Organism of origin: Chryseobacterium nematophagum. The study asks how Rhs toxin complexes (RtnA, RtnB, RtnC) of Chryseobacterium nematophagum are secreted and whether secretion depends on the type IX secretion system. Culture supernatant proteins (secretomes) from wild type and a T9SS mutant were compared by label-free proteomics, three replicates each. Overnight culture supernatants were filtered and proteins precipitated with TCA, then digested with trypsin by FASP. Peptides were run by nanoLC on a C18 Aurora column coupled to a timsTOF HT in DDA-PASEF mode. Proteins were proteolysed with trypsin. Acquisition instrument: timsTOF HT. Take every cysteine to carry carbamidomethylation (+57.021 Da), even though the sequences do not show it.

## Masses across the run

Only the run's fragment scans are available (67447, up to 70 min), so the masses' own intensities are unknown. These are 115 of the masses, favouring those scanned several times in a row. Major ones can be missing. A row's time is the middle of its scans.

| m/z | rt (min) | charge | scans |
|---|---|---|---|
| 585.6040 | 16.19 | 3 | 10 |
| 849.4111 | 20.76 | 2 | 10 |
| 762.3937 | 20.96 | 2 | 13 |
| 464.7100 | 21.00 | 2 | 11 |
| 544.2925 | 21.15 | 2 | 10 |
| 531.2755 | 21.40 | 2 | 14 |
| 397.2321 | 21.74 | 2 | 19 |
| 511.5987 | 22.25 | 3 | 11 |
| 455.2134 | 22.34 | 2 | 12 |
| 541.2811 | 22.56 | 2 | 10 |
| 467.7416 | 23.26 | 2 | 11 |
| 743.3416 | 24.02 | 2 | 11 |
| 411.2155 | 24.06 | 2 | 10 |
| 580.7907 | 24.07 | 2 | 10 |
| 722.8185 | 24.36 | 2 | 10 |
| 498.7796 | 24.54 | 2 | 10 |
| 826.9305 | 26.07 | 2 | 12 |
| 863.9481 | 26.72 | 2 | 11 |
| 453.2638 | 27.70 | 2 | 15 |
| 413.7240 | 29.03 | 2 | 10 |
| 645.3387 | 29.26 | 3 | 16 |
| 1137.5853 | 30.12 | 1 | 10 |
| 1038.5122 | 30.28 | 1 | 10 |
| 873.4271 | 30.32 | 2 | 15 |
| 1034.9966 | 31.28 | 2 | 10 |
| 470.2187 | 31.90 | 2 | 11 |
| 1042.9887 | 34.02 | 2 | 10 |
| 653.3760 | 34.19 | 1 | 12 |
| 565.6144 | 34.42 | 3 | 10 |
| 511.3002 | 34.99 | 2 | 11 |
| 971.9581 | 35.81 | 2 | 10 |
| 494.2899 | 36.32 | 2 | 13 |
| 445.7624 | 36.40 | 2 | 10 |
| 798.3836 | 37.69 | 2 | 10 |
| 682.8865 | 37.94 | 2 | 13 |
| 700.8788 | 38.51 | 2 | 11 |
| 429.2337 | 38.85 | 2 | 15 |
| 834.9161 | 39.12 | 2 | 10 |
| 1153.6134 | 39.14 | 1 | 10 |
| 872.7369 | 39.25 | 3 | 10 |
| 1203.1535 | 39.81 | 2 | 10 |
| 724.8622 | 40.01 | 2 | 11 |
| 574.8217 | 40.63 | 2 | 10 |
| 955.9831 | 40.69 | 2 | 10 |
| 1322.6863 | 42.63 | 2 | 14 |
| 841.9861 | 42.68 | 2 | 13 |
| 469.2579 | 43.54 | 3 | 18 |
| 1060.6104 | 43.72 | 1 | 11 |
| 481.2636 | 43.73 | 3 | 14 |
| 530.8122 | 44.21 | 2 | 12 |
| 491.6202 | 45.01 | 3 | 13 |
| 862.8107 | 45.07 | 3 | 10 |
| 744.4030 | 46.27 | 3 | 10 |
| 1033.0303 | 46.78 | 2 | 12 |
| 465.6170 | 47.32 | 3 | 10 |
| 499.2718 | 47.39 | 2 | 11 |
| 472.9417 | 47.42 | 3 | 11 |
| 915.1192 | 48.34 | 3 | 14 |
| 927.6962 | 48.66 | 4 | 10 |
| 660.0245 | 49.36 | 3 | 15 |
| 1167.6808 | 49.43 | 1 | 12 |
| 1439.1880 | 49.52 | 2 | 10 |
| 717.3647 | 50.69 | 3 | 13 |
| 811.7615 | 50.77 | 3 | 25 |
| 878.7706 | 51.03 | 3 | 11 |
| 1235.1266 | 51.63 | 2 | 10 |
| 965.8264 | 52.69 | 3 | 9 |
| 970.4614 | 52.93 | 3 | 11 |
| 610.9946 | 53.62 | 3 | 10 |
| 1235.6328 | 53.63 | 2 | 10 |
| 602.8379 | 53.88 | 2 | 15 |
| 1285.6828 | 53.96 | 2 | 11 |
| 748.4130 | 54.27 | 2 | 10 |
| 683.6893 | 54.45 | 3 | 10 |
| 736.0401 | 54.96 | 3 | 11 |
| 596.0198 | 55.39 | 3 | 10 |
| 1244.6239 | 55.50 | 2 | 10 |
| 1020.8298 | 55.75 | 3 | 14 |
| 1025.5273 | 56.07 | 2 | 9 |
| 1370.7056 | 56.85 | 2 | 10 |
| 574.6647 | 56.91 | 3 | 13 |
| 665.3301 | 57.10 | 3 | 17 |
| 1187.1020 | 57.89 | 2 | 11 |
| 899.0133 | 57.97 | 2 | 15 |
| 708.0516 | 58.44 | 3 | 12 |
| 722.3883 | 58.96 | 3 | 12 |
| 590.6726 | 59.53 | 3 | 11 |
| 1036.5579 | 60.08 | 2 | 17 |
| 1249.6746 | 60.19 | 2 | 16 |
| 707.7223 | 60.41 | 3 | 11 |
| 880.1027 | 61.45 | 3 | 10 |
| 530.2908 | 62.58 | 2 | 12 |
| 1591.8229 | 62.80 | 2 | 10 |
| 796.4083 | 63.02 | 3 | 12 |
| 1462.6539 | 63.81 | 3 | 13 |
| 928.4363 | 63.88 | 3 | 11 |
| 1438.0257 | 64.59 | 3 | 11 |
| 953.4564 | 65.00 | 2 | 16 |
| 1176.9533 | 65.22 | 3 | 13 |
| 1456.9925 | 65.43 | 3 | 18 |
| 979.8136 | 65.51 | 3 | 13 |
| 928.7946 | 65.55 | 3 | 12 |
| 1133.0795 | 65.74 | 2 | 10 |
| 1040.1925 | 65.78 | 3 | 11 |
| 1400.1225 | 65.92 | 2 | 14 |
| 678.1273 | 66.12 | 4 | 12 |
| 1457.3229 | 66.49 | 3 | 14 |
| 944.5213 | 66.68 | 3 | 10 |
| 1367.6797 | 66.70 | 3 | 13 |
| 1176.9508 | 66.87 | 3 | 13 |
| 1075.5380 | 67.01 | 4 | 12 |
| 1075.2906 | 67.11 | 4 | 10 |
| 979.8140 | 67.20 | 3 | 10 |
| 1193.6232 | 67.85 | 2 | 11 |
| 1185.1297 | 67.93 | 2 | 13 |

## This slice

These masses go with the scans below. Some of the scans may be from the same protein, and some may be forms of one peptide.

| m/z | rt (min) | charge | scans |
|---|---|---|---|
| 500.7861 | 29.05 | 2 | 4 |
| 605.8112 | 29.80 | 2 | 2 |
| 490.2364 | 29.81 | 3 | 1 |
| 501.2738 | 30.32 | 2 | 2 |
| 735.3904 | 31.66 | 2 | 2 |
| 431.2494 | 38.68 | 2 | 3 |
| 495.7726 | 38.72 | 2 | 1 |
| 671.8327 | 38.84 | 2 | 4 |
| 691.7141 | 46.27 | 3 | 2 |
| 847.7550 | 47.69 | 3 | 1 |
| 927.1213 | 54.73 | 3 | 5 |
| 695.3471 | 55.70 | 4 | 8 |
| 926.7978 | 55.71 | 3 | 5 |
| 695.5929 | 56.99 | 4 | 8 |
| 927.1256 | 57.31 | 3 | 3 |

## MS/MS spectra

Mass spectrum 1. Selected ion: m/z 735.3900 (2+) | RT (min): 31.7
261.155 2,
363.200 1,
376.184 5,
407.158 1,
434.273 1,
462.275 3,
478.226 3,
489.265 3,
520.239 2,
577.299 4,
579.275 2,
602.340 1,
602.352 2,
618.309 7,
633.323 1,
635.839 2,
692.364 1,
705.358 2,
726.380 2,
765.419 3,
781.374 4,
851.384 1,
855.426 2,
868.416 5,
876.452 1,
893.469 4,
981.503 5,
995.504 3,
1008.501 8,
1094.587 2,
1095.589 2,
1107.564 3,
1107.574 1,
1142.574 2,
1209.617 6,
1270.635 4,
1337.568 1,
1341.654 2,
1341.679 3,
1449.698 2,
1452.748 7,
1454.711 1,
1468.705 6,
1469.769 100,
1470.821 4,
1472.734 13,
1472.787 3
ID: KAYVDQYLIDNK [99%]
Protein: MACPF domain-containing protein (D1632_02700, A0A3M7LDU7)
Interpreted peaks: 261.155 [y2]; 363.200 [b3]; 376.184 [y3]; 407.158 [int. DQY]; 434.273 [a4]; 462.275 [b4]; 489.265 [y4]; 520.239 [int. DQYL]; 577.299 [b5]; 602.352 [y5]; 705.358 [b6]; 726.380 [precursor-18(2+)]; 765.419 [y6]; 851.384 [b7-17]; 868.416 [b7]; 876.452 [y7-17]; 893.469 [y7]; 981.503 [b8]; 1008.501 [y8]; 1094.587 [b9]; 1095.589 [b9 iso1]; 1107.564 [y9]; 1209.617 [b10]; 1270.635 [y10]; 1341.679 [y11]; 1469.769 [precursor]

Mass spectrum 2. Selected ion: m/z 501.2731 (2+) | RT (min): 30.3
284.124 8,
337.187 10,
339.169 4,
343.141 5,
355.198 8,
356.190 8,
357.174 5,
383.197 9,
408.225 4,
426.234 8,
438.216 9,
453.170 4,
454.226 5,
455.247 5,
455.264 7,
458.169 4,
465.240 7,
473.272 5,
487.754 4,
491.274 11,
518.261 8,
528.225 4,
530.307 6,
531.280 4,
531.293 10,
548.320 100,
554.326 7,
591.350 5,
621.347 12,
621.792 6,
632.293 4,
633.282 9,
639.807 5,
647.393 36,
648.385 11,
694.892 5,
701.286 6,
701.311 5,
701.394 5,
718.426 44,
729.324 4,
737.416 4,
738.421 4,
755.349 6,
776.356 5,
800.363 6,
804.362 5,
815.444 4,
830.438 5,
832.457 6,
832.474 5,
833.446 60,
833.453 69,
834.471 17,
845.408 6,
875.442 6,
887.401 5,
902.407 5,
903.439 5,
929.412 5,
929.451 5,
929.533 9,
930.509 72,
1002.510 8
ID: APN(deam)AVPIYR [99%]
Protein: MACPF domain-containing protein (D1632_02700, A0A3M7LDU7)
Interpreted peaks: 284.124 [b3]; 383.197 [int. PN(deam)AV]; 426.234 [a5]; 454.226 [b5]; 530.307 [y4-18]; 531.293 [y4-17]; 548.320 [y4]; 647.393 [y5]; 701.394 [y6-17]; 718.426 [y6]; 833.453 [y7]; 930.509 [y8]

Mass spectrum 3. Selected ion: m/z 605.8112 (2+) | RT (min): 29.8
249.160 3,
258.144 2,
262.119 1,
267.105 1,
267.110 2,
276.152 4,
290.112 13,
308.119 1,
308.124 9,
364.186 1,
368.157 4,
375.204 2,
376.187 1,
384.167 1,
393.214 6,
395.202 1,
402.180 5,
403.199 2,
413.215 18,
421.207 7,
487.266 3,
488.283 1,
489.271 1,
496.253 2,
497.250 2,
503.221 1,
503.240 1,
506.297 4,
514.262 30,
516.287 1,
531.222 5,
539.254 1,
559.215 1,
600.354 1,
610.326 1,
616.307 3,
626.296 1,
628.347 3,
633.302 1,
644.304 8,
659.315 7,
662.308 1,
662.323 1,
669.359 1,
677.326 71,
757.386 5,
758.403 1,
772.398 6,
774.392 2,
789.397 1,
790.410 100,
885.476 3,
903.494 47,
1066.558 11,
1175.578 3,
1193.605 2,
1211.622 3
ID: GSYLLYTHEK [99%]
Protein: MACPF domain-containing protein (D1632_02700, A0A3M7LDU7)
Interpreted peaks: 258.144 [y2-18]; 267.110 [int. HE]; 276.152 [y2]; 290.112 [b3-18]; 308.124 [b3]; 364.186 [int. SYL]; 368.157 [int. THE]; 384.167 [int. YTH-18]; 393.214 [a4]; 395.202 [y3-18]; 402.180 [int. YTH]; 403.199 [b4-18]; 413.215 [y3]; 421.207 [b4]; 496.253 [y4-18]; 514.262 [y4]; 516.287 [b5-18]; 531.222 [int. YTHE]; 659.315 [y5-18]; 677.326 [y5]; 772.398 [y6-18]; 790.410 [y6]; 885.476 [y7-18]; 903.494 [y7]; 1066.558 [y8]

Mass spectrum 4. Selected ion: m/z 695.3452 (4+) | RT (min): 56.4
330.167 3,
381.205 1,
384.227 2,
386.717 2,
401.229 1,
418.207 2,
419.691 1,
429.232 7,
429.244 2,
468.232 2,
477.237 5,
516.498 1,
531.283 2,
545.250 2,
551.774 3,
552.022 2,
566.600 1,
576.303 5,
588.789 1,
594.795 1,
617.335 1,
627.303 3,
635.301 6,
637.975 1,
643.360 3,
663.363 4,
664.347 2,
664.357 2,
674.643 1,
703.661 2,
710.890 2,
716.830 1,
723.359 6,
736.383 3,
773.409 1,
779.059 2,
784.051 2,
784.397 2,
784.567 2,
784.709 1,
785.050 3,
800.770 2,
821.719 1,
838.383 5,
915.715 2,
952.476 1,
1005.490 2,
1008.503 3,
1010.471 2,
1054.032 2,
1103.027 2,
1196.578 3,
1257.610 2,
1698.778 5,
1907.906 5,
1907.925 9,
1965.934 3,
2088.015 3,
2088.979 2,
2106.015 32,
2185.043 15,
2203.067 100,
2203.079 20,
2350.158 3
ID: VSLEFPPTPIHQYFNGIDHFYTR [90%]
Protein: MACPF domain-containing protein (D1632_02700, A0A3M7LDU7)
Interpreted peaks: 330.167 [int. SLE]; 419.691 [y6(2+)]; 429.232 [b4]; 477.237 [int. SLEF]; 566.600 [y13(3+)]; 576.303 [b5]; 635.301 [y10(2+)]; 643.360 [int. PPTPIH]; 716.830 [y11(2+)]; 723.359 [y5]; 784.051 [y19(3+)]; 838.383 [y6]; 1008.503 [y8]; 1907.925 [y15]; 2088.015 [y17-18]; 2088.979 [y17-17]; 2106.015 [y17]; 2185.043 [y18-18]; 2203.067 [y18]; 2350.158 [y19]

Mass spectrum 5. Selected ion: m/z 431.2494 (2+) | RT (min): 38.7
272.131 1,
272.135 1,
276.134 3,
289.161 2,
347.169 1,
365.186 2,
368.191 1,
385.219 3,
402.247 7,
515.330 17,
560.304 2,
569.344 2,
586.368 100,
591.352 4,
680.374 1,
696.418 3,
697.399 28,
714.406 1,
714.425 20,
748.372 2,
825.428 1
ID: FQALLNR [99%]
Protein: MACPF domain-containing protein (D1632_02700, A0A3M7LDU7)
Interpreted peaks: 272.135 [y2-17]; 276.134 [b2]; 289.161 [y2]; 347.169 [b3]; 385.219 [y3-17]; 402.247 [y3]; 515.330 [y4]; 569.344 [y5-17]; 586.368 [y5]; 697.399 [y6-17]; 714.425 [y6]

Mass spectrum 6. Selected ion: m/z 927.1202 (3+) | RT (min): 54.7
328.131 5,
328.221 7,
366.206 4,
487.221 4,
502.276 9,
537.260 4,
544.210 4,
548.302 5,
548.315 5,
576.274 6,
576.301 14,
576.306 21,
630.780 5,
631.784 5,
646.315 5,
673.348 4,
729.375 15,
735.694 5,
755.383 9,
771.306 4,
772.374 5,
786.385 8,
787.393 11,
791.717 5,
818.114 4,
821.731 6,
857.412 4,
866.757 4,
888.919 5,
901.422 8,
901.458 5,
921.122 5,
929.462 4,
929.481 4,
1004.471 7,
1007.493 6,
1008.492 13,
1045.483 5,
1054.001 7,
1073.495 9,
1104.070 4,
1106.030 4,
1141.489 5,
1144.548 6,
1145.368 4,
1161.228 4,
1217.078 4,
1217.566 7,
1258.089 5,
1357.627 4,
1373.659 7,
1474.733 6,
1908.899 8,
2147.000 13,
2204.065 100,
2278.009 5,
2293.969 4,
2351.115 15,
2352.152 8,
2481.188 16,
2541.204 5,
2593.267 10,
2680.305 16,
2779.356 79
Relative to scan 4, this peptide measures about 0.99 Da heavier. Recurring here: that scan's b5 and y8. Shifted by that mass: that scan's y15 to 1908.899, y18 to 2204.065, y19 to 2351.115.
ID: VSLEFPPTPIHQYFN(deam)GIDHFYTR [60%]; or something else [40%]
Protein: MACPF domain-containing protein (D1632_02700, A0A3M7LDU7), if the peptide is right
Interpreted peaks: 548.302 [a5]; 576.301 [b5]; 673.348 [b6]; 755.383 [b13(2+)]; 921.122 [precursor-18(3+)]; 1008.492 [y8]; 1045.483 [y17-17(2+)]; 1054.001 [y17(2+)]; 1908.899 [y15]; 2204.065 [y18]; 2351.115 [y19]; 2593.267 [y21]; 2680.305 [y22]; 2779.356 [precursor]

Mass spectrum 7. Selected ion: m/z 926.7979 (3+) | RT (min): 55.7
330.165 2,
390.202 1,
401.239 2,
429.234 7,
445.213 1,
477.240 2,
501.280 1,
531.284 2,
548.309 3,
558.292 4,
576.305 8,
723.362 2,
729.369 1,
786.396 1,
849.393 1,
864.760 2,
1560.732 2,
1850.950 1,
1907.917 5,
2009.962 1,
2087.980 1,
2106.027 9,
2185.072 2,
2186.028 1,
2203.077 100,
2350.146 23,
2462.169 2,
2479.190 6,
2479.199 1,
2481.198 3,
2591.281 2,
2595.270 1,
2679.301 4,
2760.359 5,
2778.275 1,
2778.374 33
The same neutral mass as scan 4, at another charge. Shared peaks include that scan's b4, b5, y5, y15, y17, y18 and y19.
ID: VSLEFPPTPIHQYFNGIDHFYTR [90%]
Protein: MACPF domain-containing protein (D1632_02700, A0A3M7LDU7)
Interpreted peaks: 330.165 [int. SLE]; 390.202 [int. LEF]; 401.239 [a4]; 429.234 [b4]; 548.309 [a5]; 558.292 [b5-18]; 576.305 [b5]; 723.362 [y5]; 786.396 [int. PIHQYF]; 849.393 [y13(2+)]; 864.760 [y21(3+)]; 1560.732 [y12]; 1907.917 [y15]; 2106.027 [y17]; 2185.072 [y18-18]; 2186.028 [y18-17]; 2203.077 [y18]; 2350.146 [y19]; 2462.169 [y20-17]; 2479.190 [y20]; 2679.301 [y22]; 2778.374 [precursor]

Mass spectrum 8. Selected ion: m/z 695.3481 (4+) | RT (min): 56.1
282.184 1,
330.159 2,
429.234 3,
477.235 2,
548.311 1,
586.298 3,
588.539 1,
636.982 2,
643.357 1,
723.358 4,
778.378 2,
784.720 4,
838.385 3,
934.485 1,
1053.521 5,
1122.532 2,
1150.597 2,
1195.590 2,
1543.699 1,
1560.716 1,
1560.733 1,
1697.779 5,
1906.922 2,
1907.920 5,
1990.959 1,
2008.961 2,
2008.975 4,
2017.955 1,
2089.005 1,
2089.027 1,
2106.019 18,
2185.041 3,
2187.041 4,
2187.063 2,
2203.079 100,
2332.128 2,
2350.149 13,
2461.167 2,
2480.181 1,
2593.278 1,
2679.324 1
Same neutral mass as scan 7, at another charge and at about the same time. The peaks in common include scan 7's b4, y5, y12, y15, y17, y18, y19 and y22.
ID: VSLEFPPTPIHQYFNGIDHFYTR [99%]
Protein: MACPF domain-containing protein (D1632_02700, A0A3M7LDU7)
Interpreted peaks: 282.184 [b3-18]; 429.234 [b4]; 477.235 [int. SLEF]; 586.298 [y4]; 643.357 [int. PPTPIH]; 723.358 [y5]; 838.385 [y6]; 1053.521 [y17(2+)]; 1122.532 [y9]; 1543.699 [y12-17]; 1560.716 [y12]; 1697.779 [y13]; 1907.920 [y15]; 1990.959 [y16-18]; 2008.961 [y16]; 2089.005 [y17-17]; 2106.019 [y17]; 2185.041 [y18-18]; 2203.079 [y18]; 2332.128 [y19-18]; 2350.149 [y19]; 2461.167 [y20-18]; 2679.324 [y22]

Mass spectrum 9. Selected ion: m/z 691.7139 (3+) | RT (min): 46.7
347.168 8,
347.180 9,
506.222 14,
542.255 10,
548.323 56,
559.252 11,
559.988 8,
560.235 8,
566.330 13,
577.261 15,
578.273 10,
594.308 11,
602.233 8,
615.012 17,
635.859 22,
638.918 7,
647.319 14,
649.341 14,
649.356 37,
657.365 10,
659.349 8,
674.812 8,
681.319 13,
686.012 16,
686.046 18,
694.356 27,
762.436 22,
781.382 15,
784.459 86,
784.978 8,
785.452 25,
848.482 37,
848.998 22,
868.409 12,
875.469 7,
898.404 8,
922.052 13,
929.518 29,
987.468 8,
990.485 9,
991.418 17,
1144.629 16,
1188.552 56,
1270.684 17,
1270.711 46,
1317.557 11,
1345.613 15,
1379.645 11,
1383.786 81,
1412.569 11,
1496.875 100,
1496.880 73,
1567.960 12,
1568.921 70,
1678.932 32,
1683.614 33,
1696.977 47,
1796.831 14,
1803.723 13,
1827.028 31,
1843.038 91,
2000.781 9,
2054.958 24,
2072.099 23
ID: TEFQALLNRAPNAVPIYR [90%]
Protein: MACPF domain-containing protein (D1632_02700, A0A3M7LDU7)
Interpreted peaks: 506.222 [b4]; 548.323 [y4]; 559.252 [b5-18]; 560.235 [b5-17]; 577.261 [b5]; 635.859 [y11(2+)]; 686.046 [precursor-17(3+)]; 784.459 [y14(2+)]; 848.482 [y15(2+)]; 929.518 [y8]; 1144.629 [b10]; 1270.711 [y11]; 1383.786 [y12]; 1496.875 [y13]; 1678.932 [y15-17]; 1843.038 [y16]

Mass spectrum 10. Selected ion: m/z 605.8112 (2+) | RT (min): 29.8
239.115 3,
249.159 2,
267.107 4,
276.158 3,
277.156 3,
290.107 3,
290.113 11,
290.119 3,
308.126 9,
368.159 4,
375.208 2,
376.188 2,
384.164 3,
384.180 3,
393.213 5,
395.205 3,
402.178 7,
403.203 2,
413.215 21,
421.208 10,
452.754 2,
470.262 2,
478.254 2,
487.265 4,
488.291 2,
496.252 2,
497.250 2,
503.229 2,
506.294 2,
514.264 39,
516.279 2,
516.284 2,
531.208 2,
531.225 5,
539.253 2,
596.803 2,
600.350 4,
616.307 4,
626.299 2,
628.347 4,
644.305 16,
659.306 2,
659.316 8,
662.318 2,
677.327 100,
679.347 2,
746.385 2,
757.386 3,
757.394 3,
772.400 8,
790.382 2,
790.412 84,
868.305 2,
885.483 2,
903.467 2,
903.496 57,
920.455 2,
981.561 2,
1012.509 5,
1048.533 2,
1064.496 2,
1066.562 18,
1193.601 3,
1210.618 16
The same precursor as scan 3 and at about the same time. The peaks in common include scan 3's b4, y2, y3, y4, y5, y6, y7 and y8.
ID: GSYLLYTHEK [99%]
Protein: MACPF domain-containing protein (D1632_02700, A0A3M7LDU7)
Interpreted peaks: 239.115 [int. TH]; 249.159 [int. YL-28]; 276.158 [y2]; 277.156 [int. YL]; 290.113 [b3-18]; 308.126 [b3]; 368.159 [int. THE]; 393.213 [a4]; 395.205 [y3-18]; 402.178 [int. YTH]; 403.203 [b4-18]; 413.215 [y3]; 421.208 [b4]; 496.252 [y4-18]; 514.264 [y4]; 516.284 [b5-18]; 531.225 [int. YTHE]; 596.803 [precursor-18(2+)]; 659.316 [y5-18]; 677.327 [y5]; 679.347 [b6-18]; 772.400 [y6-18]; 790.412 [y6]; 885.483 [y7-18]; 903.496 [y7]; 1064.496 [b9]; 1066.562 [y8]; 1210.618 [precursor]

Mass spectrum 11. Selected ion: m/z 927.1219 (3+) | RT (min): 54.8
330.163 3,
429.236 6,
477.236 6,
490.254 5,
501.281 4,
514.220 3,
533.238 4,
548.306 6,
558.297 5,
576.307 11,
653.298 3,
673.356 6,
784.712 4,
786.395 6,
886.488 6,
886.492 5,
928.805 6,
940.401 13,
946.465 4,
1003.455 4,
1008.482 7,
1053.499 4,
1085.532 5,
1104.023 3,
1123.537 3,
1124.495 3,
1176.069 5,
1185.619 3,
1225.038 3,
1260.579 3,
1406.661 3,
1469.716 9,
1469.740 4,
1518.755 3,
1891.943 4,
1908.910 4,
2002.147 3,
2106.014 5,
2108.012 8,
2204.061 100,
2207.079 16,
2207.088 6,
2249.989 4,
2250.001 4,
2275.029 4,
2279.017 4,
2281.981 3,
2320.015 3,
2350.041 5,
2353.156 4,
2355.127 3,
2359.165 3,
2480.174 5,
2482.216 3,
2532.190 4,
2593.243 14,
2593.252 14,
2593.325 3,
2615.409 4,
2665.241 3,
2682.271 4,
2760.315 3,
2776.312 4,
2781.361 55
Compared with scan 7, the neutral mass is about 0.97 Da heavier. Recurring here: that scan's b4 and b5. Shifted by that mass: that scan's y15 to 1908.910, y18 to 2204.061, y20 to 2480.174.
ID: VSLEFPPTPIHQYFN(deam)GIDHFYTR [85%]; or something else [15%]
Protein: MACPF domain-containing protein (D1632_02700, A0A3M7LDU7)
Interpreted peaks: 429.236 [b4]; 477.236 [int. SLEF]; 548.306 [a5]; 558.297 [b5-18]; 576.307 [b5]; 673.356 [b6]; 786.395 [int. PIHQYF]; 1176.069 [y19(2+)]; 1908.910 [y15]; 2204.061 [y18]; 2480.174 [y20]; 2593.252 [y21]

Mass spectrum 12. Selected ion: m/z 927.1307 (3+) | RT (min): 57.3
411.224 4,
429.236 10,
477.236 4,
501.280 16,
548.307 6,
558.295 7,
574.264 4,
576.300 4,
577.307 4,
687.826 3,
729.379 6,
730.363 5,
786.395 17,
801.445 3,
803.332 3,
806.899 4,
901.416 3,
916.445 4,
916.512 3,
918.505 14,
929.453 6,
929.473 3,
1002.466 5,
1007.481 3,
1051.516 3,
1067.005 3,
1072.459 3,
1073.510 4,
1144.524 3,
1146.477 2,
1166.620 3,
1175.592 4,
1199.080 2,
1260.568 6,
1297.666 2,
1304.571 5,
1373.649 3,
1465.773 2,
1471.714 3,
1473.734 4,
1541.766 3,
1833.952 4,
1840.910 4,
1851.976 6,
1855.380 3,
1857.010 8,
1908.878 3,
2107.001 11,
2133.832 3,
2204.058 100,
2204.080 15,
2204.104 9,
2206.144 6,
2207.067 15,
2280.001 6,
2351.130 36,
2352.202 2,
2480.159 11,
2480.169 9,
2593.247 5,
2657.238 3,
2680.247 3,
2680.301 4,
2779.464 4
ID: VSLEFPPTPIHQYFN(deam)GIDHFYTR [40%]; or VSLEFPPTPIHQ(deam)YFNGIDHFYTR [20%]; or something else [40%]
Protein: MACPF domain-containing protein (D1632_02700, A0A3M7LDU7), if the peptide is right
Interpreted peaks for the leading candidate: 411.224 [b4-18]; 429.236 [b4]; 477.236 [int. SLEF]; 548.307 [a5]; 558.295 [b5-18]; 576.300 [b5]; 786.395 [int. PIHQYF]; 2107.001 [y17]; 2204.058 [y18]; 2351.130 [y19]; 2480.169 [y20]; 2593.247 [y21]; 2680.301 [y22]

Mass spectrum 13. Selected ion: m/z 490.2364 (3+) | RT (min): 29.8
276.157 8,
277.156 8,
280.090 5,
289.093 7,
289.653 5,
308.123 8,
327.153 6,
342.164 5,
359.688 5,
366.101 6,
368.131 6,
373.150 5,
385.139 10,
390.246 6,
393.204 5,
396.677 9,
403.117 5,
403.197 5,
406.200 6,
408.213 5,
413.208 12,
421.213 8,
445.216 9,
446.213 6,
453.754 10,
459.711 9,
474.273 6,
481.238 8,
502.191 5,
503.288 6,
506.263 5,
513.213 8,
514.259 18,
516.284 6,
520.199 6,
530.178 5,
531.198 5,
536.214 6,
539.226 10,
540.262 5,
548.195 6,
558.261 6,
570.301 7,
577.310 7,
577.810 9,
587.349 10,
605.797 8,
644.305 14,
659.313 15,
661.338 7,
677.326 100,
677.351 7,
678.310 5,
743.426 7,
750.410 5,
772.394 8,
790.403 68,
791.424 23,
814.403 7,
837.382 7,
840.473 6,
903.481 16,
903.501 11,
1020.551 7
Compared with scan 3, this peptide measures about 258.08 Da heavier. Recurring here: scan 3's y2, y3, y4, y5, y6 and y7.
ID: EEGSYLLYTHEK [99%]
Protein: MACPF domain-containing protein (D1632_02700, A0A3M7LDU7)
Interpreted peaks: 276.157 [y2]; 308.123 [int. GSY]; 385.139 [b4-18]; 413.208 [y3]; 514.259 [y4]; 548.195 [b5-18]; 605.797 [y10(2+)]; 659.313 [y5-18]; 661.338 [y11-18(2+)]; 677.326 [y5]; 772.394 [y6-18]; 790.403 [y6]; 903.501 [y7]

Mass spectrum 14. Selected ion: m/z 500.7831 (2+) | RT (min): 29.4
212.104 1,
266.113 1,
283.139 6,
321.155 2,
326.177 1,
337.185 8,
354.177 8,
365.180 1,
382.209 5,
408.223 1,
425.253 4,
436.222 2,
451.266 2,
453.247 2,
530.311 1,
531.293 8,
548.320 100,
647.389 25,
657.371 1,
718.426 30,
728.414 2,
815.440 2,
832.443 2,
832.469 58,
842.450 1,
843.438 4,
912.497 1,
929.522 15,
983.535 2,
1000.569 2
Relative to scan 2, the neutral mass is about 0.98 Da lighter. Shared peaks include that scan's y4, y5 and y6. Shifted by that mass: that scan's b3 to 283.139, b5 to 453.247, y7 to 832.469, y8 to 929.522.
ID: APNAVPIYR [99%]
Protein: MACPF domain-containing protein (D1632_02700, A0A3M7LDU7)
Interpreted peaks: 212.104 [int. PN]; 266.113 [b3-17]; 283.139 [b3]; 321.155 [y2-17]; 354.177 [b4]; 382.209 [int. PNAV]; 408.223 [y7-17(2+)]; 425.253 [a5]; 436.222 [b5-17]; 451.266 [y3]; 453.247 [b5]; 530.311 [y4-18]; 531.293 [y4-17]; 548.320 [y4]; 647.389 [y5]; 718.426 [y6]; 815.440 [y7-17]; 832.469 [y7]; 912.497 [y8-17]; 929.522 [y8]

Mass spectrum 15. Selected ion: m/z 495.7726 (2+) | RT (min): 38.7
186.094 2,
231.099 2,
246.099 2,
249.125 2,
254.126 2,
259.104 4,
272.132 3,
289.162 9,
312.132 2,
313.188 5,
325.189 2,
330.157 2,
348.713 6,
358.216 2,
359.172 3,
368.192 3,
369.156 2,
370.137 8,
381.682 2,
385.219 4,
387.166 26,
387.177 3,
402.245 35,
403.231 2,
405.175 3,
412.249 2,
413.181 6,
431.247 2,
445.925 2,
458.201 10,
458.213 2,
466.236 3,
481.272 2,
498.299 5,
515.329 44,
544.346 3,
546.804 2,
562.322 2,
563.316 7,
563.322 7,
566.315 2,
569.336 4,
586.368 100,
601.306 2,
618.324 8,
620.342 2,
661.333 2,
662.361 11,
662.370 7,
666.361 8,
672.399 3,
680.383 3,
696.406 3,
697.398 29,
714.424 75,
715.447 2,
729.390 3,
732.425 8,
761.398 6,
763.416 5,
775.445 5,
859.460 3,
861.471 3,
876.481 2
Compared with scan 5, this peptide measures about 129.05 Da heavier. Recurring here: that scan's y2, y3, y4, y5 and y6. Moved by the same mass: that scan's b2 to 405.175 (b3 here).
ID: EFQALLNR [99%]
Protein: MACPF domain-containing protein (D1632_02700, A0A3M7LDU7)
Interpreted peaks: 249.125 [a2]; 259.104 [b2-18]; 272.132 [y2-17]; 289.162 [y2]; 313.188 [int. QAL]; 385.219 [y3-17]; 387.166 [b3-18]; 402.245 [y3]; 405.175 [b3]; 431.247 [y7(2+)]; 458.201 [b4-18]; 498.299 [y4-17]; 515.329 [y4]; 569.336 [y5-17]; 586.368 [y5]; 697.398 [y6-17]; 714.424 [y6]

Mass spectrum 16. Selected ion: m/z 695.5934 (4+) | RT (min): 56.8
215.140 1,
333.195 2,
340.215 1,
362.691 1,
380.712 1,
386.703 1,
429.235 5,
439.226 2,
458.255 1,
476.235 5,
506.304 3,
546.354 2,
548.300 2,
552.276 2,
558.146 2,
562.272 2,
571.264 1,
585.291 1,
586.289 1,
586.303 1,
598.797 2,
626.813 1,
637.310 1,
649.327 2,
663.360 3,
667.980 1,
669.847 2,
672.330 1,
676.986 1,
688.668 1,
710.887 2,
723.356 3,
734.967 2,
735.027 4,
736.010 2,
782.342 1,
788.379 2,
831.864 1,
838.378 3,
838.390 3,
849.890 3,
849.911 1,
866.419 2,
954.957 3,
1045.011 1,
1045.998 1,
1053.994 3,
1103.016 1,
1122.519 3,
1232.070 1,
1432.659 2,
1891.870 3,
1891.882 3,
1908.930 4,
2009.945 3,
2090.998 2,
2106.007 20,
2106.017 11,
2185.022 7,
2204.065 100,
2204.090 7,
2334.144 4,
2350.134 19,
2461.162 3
Same neutral mass as scan 11, in a different charge state, but 2 min later. A modification may sit on another residue here, which would move the fragments between the two sites. The peaks in common include scan 11's b4, y15 and y18.
ID: VSLEFPPTPIHQ(deam)YFNGIDHFYTR [80%]; or VSLEFPPTPIHQYFN(deam)GIDHFYTR [15%]
Protein: MACPF domain-containing protein (D1632_02700, A0A3M7LDU7)
Interpreted peaks for the leading candidate: 429.235 [b4]; 439.226 [y3]; 476.235 [y7(2+)]; 586.303 [y4]; 723.356 [y5]; 838.390 [y6]; 849.890 [y13(2+)]; 954.957 [y15(2+)]; 1045.011 [y17-18(2+)]; 1053.994 [y17(2+)]; 1122.519 [y9]; 1232.070 [y20-17(2+)]; 1432.659 [y11]; 1891.882 [y15-17]; 1908.930 [y15]; 2009.945 [y16]; 2204.065 [y18]; 2334.144 [y19-17]

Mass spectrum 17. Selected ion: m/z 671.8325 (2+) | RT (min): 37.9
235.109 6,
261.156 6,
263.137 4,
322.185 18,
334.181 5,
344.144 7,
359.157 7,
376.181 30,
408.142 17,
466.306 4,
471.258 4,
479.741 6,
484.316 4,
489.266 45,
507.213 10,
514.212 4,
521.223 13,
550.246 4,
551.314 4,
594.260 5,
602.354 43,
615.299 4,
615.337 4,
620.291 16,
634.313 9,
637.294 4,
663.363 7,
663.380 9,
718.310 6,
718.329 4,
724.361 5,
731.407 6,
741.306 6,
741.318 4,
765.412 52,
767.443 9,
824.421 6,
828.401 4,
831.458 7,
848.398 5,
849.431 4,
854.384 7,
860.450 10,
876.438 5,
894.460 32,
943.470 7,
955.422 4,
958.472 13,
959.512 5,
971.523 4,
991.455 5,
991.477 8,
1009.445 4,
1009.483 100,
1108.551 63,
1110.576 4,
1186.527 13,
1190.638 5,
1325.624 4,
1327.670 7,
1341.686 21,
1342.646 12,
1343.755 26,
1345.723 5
Compared with scan 1, the neutral mass is about 127.12 Da lighter. Recurring here: scan 1's y2, y3, y4, y5 and y6. Moved by the same mass: that scan's b7 to 741.306 (b6 here), b8 to 854.384 (b7 here).
ID: AYVDQ(deam)YLIDNK [99%]
Protein: MACPF domain-containing protein (D1632_02700, A0A3M7LDU7)
Interpreted peaks: 235.109 [b2]; 261.156 [y2]; 263.137 [int. YV]; 334.181 [b3]; 344.144 [int. VDQ(deam)]; 359.157 [y3-17]; 376.181 [y3]; 408.142 [int. DQ(deam)Y]; 471.258 [y4-18]; 489.266 [y4]; 521.223 [int. DQ(deam)YL]; 602.354 [y5]; 741.306 [b6]; 765.412 [y6]; 854.384 [b7]; 876.438 [y7-18]; 894.460 [y7]; 991.477 [y8-18]; 1009.483 [y8]; 1108.551 [y9]; 1342.646 [precursor]

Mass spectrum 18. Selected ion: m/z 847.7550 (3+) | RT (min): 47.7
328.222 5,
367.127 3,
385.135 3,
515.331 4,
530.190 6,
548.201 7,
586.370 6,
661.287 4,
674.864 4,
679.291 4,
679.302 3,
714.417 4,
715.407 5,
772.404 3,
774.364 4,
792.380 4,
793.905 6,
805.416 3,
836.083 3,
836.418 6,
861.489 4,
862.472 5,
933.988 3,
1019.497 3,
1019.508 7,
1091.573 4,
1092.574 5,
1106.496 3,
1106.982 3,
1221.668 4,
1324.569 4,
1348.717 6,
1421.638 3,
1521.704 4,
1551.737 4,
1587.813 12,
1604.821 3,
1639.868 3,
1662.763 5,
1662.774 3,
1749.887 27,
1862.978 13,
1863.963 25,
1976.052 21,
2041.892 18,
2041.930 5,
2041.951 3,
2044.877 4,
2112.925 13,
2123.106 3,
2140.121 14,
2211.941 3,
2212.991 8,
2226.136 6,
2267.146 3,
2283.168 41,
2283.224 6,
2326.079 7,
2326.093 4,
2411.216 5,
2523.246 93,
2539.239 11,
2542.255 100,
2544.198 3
Relative to scan 13, the neutral mass is about 1072.56 Da heavier. Moved by the same mass: scan 13's y2 to 1348.717 (y11 here), y5 to 1749.887 (y14 here), y6 to 1862.978 (y15 here), y7 to 1976.052 (y16 here).
ID: EEGSYLLYTHEKTEFQALLNR [99%]
Protein: MACPF domain-containing protein (D1632_02700, A0A3M7LDU7)
Interpreted peaks: 385.135 [b4-18]; 515.331 [y4]; 548.201 [b5-18]; 586.370 [y5]; 661.287 [b6-18]; 674.864 [y11(2+)]; 679.291 [b6]; 714.417 [y6]; 774.364 [b7-18]; 792.380 [b7]; 793.905 [y13(2+)]; 861.489 [y7]; 1091.573 [y9]; 1092.574 [y9 iso1]; 1348.717 [y11]; 1551.737 [b13]; 1662.763 [b14-18]; 1749.887 [y14]; 1862.978 [y15]; 1976.052 [y16]; 2226.136 [y18]; 2283.168 [y19]

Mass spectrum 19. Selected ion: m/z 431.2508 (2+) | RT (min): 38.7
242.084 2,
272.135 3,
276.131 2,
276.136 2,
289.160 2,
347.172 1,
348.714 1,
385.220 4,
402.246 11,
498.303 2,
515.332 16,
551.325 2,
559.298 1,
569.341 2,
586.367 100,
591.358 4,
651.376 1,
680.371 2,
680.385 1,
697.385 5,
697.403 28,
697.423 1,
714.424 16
Same precursor as scan 5 and at about the same time. Shared peaks include scan 5's b2, b3, y2, y3, y4, y5 and y6.
ID: FQALLNR [99%]
Protein: MACPF domain-containing protein (D1632_02700, A0A3M7LDU7)
Interpreted peaks: 272.135 [y2-17]; 276.136 [b2]; 289.160 [y2]; 347.172 [b3]; 385.220 [y3-17]; 402.246 [y3]; 498.303 [y4-17]; 515.332 [y4]; 569.341 [y5-17]; 586.367 [y5]; 697.403 [y6-17]; 714.424 [y6]

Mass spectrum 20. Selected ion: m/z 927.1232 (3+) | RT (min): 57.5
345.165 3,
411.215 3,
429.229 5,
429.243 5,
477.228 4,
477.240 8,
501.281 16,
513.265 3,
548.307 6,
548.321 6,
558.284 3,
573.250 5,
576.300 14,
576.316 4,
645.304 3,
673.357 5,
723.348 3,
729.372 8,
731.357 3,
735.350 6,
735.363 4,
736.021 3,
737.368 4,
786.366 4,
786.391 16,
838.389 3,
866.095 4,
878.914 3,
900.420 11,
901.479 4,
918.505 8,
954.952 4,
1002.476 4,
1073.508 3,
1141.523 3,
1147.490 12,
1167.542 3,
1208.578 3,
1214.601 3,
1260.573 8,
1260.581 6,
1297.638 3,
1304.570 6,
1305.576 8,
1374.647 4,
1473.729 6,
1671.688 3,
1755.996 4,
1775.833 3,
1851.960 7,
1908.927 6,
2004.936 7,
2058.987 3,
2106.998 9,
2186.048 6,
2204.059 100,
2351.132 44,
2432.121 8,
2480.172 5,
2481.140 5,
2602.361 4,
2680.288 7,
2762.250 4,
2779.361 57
Same precursor as scan 11, but 3 min later. The peaks in common include that scan's b4, b5, b6, y15, y18 and y20.
ID: VSLEFPPTPIHQYFN(deam)GIDHFYTR [55%]; or VSLEFPPTPIHQ(deam)YFNGIDHFYTR [25%]; or something else [20%]
Protein: MACPF domain-containing protein (D1632_02700, A0A3M7LDU7)
Interpreted peaks for the leading candidate: 429.229 [b4]; 548.307 [a5]; 558.284 [b5-18]; 576.300 [b5]; 673.357 [b6]; 723.348 [y5]; 786.391 [int. PIHQYF]; 838.389 [y6]; 954.952 [y15(2+)]; 1167.542 [y19-17(2+)]; 1908.927 [y15]; 2106.998 [y17]; 2186.048 [y18-18]; 2204.059 [y18]; 2351.132 [y19]; 2480.172 [y20]; 2680.288 [y22]; 2779.361 [precursor]

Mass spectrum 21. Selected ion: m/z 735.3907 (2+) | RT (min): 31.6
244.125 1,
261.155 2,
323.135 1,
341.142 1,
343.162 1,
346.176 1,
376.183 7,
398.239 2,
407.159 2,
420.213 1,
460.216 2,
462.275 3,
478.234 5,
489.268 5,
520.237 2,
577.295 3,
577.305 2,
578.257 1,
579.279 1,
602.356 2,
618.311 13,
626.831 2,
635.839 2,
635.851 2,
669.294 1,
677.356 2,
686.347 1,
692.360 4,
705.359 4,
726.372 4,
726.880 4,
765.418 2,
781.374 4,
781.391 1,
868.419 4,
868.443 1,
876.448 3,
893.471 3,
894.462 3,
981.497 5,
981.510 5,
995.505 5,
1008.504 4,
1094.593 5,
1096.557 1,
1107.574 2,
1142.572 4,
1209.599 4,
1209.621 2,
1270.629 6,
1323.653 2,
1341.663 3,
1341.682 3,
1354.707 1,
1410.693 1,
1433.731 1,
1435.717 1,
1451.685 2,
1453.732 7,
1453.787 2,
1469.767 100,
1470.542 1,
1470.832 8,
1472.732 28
Same precursor as scan 1 and at about the same time. The peaks in common include scan 1's y4, y5, y6, y7, y8, y9, y10 and y11.
ID: KAYVDQYLIDNK [99%]
Protein: MACPF domain-containing protein (D1632_02700, A0A3M7LDU7)
Interpreted peaks: 244.125 [y2-17]; 261.155 [y2]; 343.162 [int. VDQ]; 346.176 [b3-17]; 376.183 [y3]; 407.159 [int. DQY]; 462.275 [b4]; 489.268 [y4]; 577.295 [b5]; 602.356 [y5]; 705.359 [b6]; 726.372 [precursor-18(2+)]; 726.880 [precursor-17(2+)]; 765.418 [y6]; 868.419 [b7]; 876.448 [y7-17]; 893.471 [y7]; 981.510 [b8]; 1008.504 [y8]; 1094.593 [b9]; 1107.574 [y9]; 1209.621 [b10]; 1270.629 [y10]; 1323.653 [b11]; 1341.663 [y11]; 1469.767 [precursor]

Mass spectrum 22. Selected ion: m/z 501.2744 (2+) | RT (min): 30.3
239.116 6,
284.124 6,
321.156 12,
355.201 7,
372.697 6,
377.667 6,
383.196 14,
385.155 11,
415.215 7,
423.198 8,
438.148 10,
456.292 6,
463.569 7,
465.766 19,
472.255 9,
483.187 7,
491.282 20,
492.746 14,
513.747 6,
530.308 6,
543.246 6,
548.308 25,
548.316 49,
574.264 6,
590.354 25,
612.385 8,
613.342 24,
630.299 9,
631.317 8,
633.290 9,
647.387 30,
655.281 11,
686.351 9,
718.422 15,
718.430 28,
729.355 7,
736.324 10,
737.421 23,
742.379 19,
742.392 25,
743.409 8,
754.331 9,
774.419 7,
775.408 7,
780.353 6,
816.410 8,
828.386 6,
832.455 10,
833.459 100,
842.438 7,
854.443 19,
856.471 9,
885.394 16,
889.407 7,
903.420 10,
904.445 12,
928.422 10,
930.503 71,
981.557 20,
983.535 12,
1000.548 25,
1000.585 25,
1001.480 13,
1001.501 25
Same precursor as scan 2 and at about the same time. Shared peaks include scan 2's b3, y4, y5, y6, y7 and y8.
ID: APN(deam)AVPIYR [99%]
Protein: MACPF domain-containing protein (D1632_02700, A0A3M7LDU7)
Interpreted peaks: 284.124 [b3]; 321.156 [y2-17]; 530.308 [y4-18]; 548.316 [y4]; 647.387 [y5]; 718.422 [y6]; 833.459 [y7]; 930.503 [y8]

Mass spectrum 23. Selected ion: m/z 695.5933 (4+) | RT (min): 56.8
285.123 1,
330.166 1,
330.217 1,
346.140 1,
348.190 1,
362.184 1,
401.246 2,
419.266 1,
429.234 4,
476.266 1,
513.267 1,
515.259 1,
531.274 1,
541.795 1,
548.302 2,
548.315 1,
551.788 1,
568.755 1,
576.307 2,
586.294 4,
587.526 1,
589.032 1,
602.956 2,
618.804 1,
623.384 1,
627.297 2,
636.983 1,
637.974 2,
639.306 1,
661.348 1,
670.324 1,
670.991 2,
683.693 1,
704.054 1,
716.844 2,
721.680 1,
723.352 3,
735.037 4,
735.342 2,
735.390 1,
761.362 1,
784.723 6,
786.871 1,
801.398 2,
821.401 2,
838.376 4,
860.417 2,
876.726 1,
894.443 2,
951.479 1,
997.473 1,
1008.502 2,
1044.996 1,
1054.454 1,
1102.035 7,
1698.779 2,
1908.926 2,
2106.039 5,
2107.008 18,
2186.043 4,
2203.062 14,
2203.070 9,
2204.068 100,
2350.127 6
ID: VSLEFPPTPIHQ(deam)YFNGIDHFYTR [50%]; or VSLEFPPTPIHQYFNGIDHFYTR at M+1 [30%]; or VSLEFPPTPIHQYFN(deam)GIDHFYTR [15%]
Protein: MACPF domain-containing protein (D1632_02700, A0A3M7LDU7)
Interpreted peaks for the leading candidate: 330.166 [int. SLE]; 362.184 [y5(2+)]; 429.234 [b4]; 548.315 [a5]; 576.307 [b5]; 586.294 [y4]; 636.983 [y15(3+)]; 716.844 [y11(2+)]; 723.352 [y5]; 838.376 [y6]; 951.479 [y7]; 1008.502 [y8]; 1044.996 [y17-18(2+)]; 1698.779 [y13]; 1908.926 [y15]; 2107.008 [y17]; 2186.043 [y18-18]; 2204.068 [y18]

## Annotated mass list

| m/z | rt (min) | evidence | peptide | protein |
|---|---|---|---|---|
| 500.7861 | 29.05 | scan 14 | APNAVPIYR | MACPF domain-containing protein (A0A3M7LDU7) |
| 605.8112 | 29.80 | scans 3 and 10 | GSYLLYTHEK | MACPF domain-containing protein (A0A3M7LDU7) |
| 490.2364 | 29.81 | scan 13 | EEGSYLLYTHEK | MACPF domain-containing protein (A0A3M7LDU7) |
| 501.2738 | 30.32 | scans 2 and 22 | APN(deam)AVPIYR | MACPF domain-containing protein (A0A3M7LDU7) |
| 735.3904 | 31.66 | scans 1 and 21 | KAYVDQYLIDNK | MACPF domain-containing protein (A0A3M7LDU7) |
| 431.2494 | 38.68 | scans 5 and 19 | FQALLNR | MACPF domain-containing protein (A0A3M7LDU7) |
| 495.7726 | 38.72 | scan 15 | EFQALLNR | MACPF domain-containing protein (A0A3M7LDU7) |
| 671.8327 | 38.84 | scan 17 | AYVDQ(deam)YLIDNK | MACPF domain-containing protein (A0A3M7LDU7) |
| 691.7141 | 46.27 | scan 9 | TEFQALLNRAPNAVPIYR | MACPF domain-containing protein (A0A3M7LDU7) |
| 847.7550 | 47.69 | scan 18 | EEGSYLLYTHEKTEFQALLNR | MACPF domain-containing protein (A0A3M7LDU7) |
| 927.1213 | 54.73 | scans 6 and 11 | VSLEFPPTPIHQYFN(deam)GIDHFYTR | MACPF domain-containing protein (A0A3M7LDU7) |
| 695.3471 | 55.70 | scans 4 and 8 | VSLEFPPTPIHQYFNGIDHFYTR | MACPF domain-containing protein (A0A3M7LDU7) |
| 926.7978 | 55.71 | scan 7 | VSLEFPPTPIHQYFNGIDHFYTR | MACPF domain-containing protein (A0A3M7LDU7) |
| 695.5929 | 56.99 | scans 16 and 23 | VSLEFPPTPIHQ(deam)YFNGIDHFYTR (site uncertain) | MACPF domain-containing protein (A0A3M7LDU7) |
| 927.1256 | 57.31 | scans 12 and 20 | VSLEFPPTPIHQYFN(deam)GIDHFYTR (site uncertain) | MACPF domain-containing protein (A0A3M7LDU7) |

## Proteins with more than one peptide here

- Scans 1, 2, 3, 4, 5, 7, 8, 9, 10, 11, 13, 14, 15, 16, 17, 18, 19, 20, 21, 22 and 23: 10 peptides of MACPF domain-containing protein (D1632_02700, A0A3M7LDU7). These scans cover residues 326-390 of its 460 residues. Scans 6 and 12 may belong here too.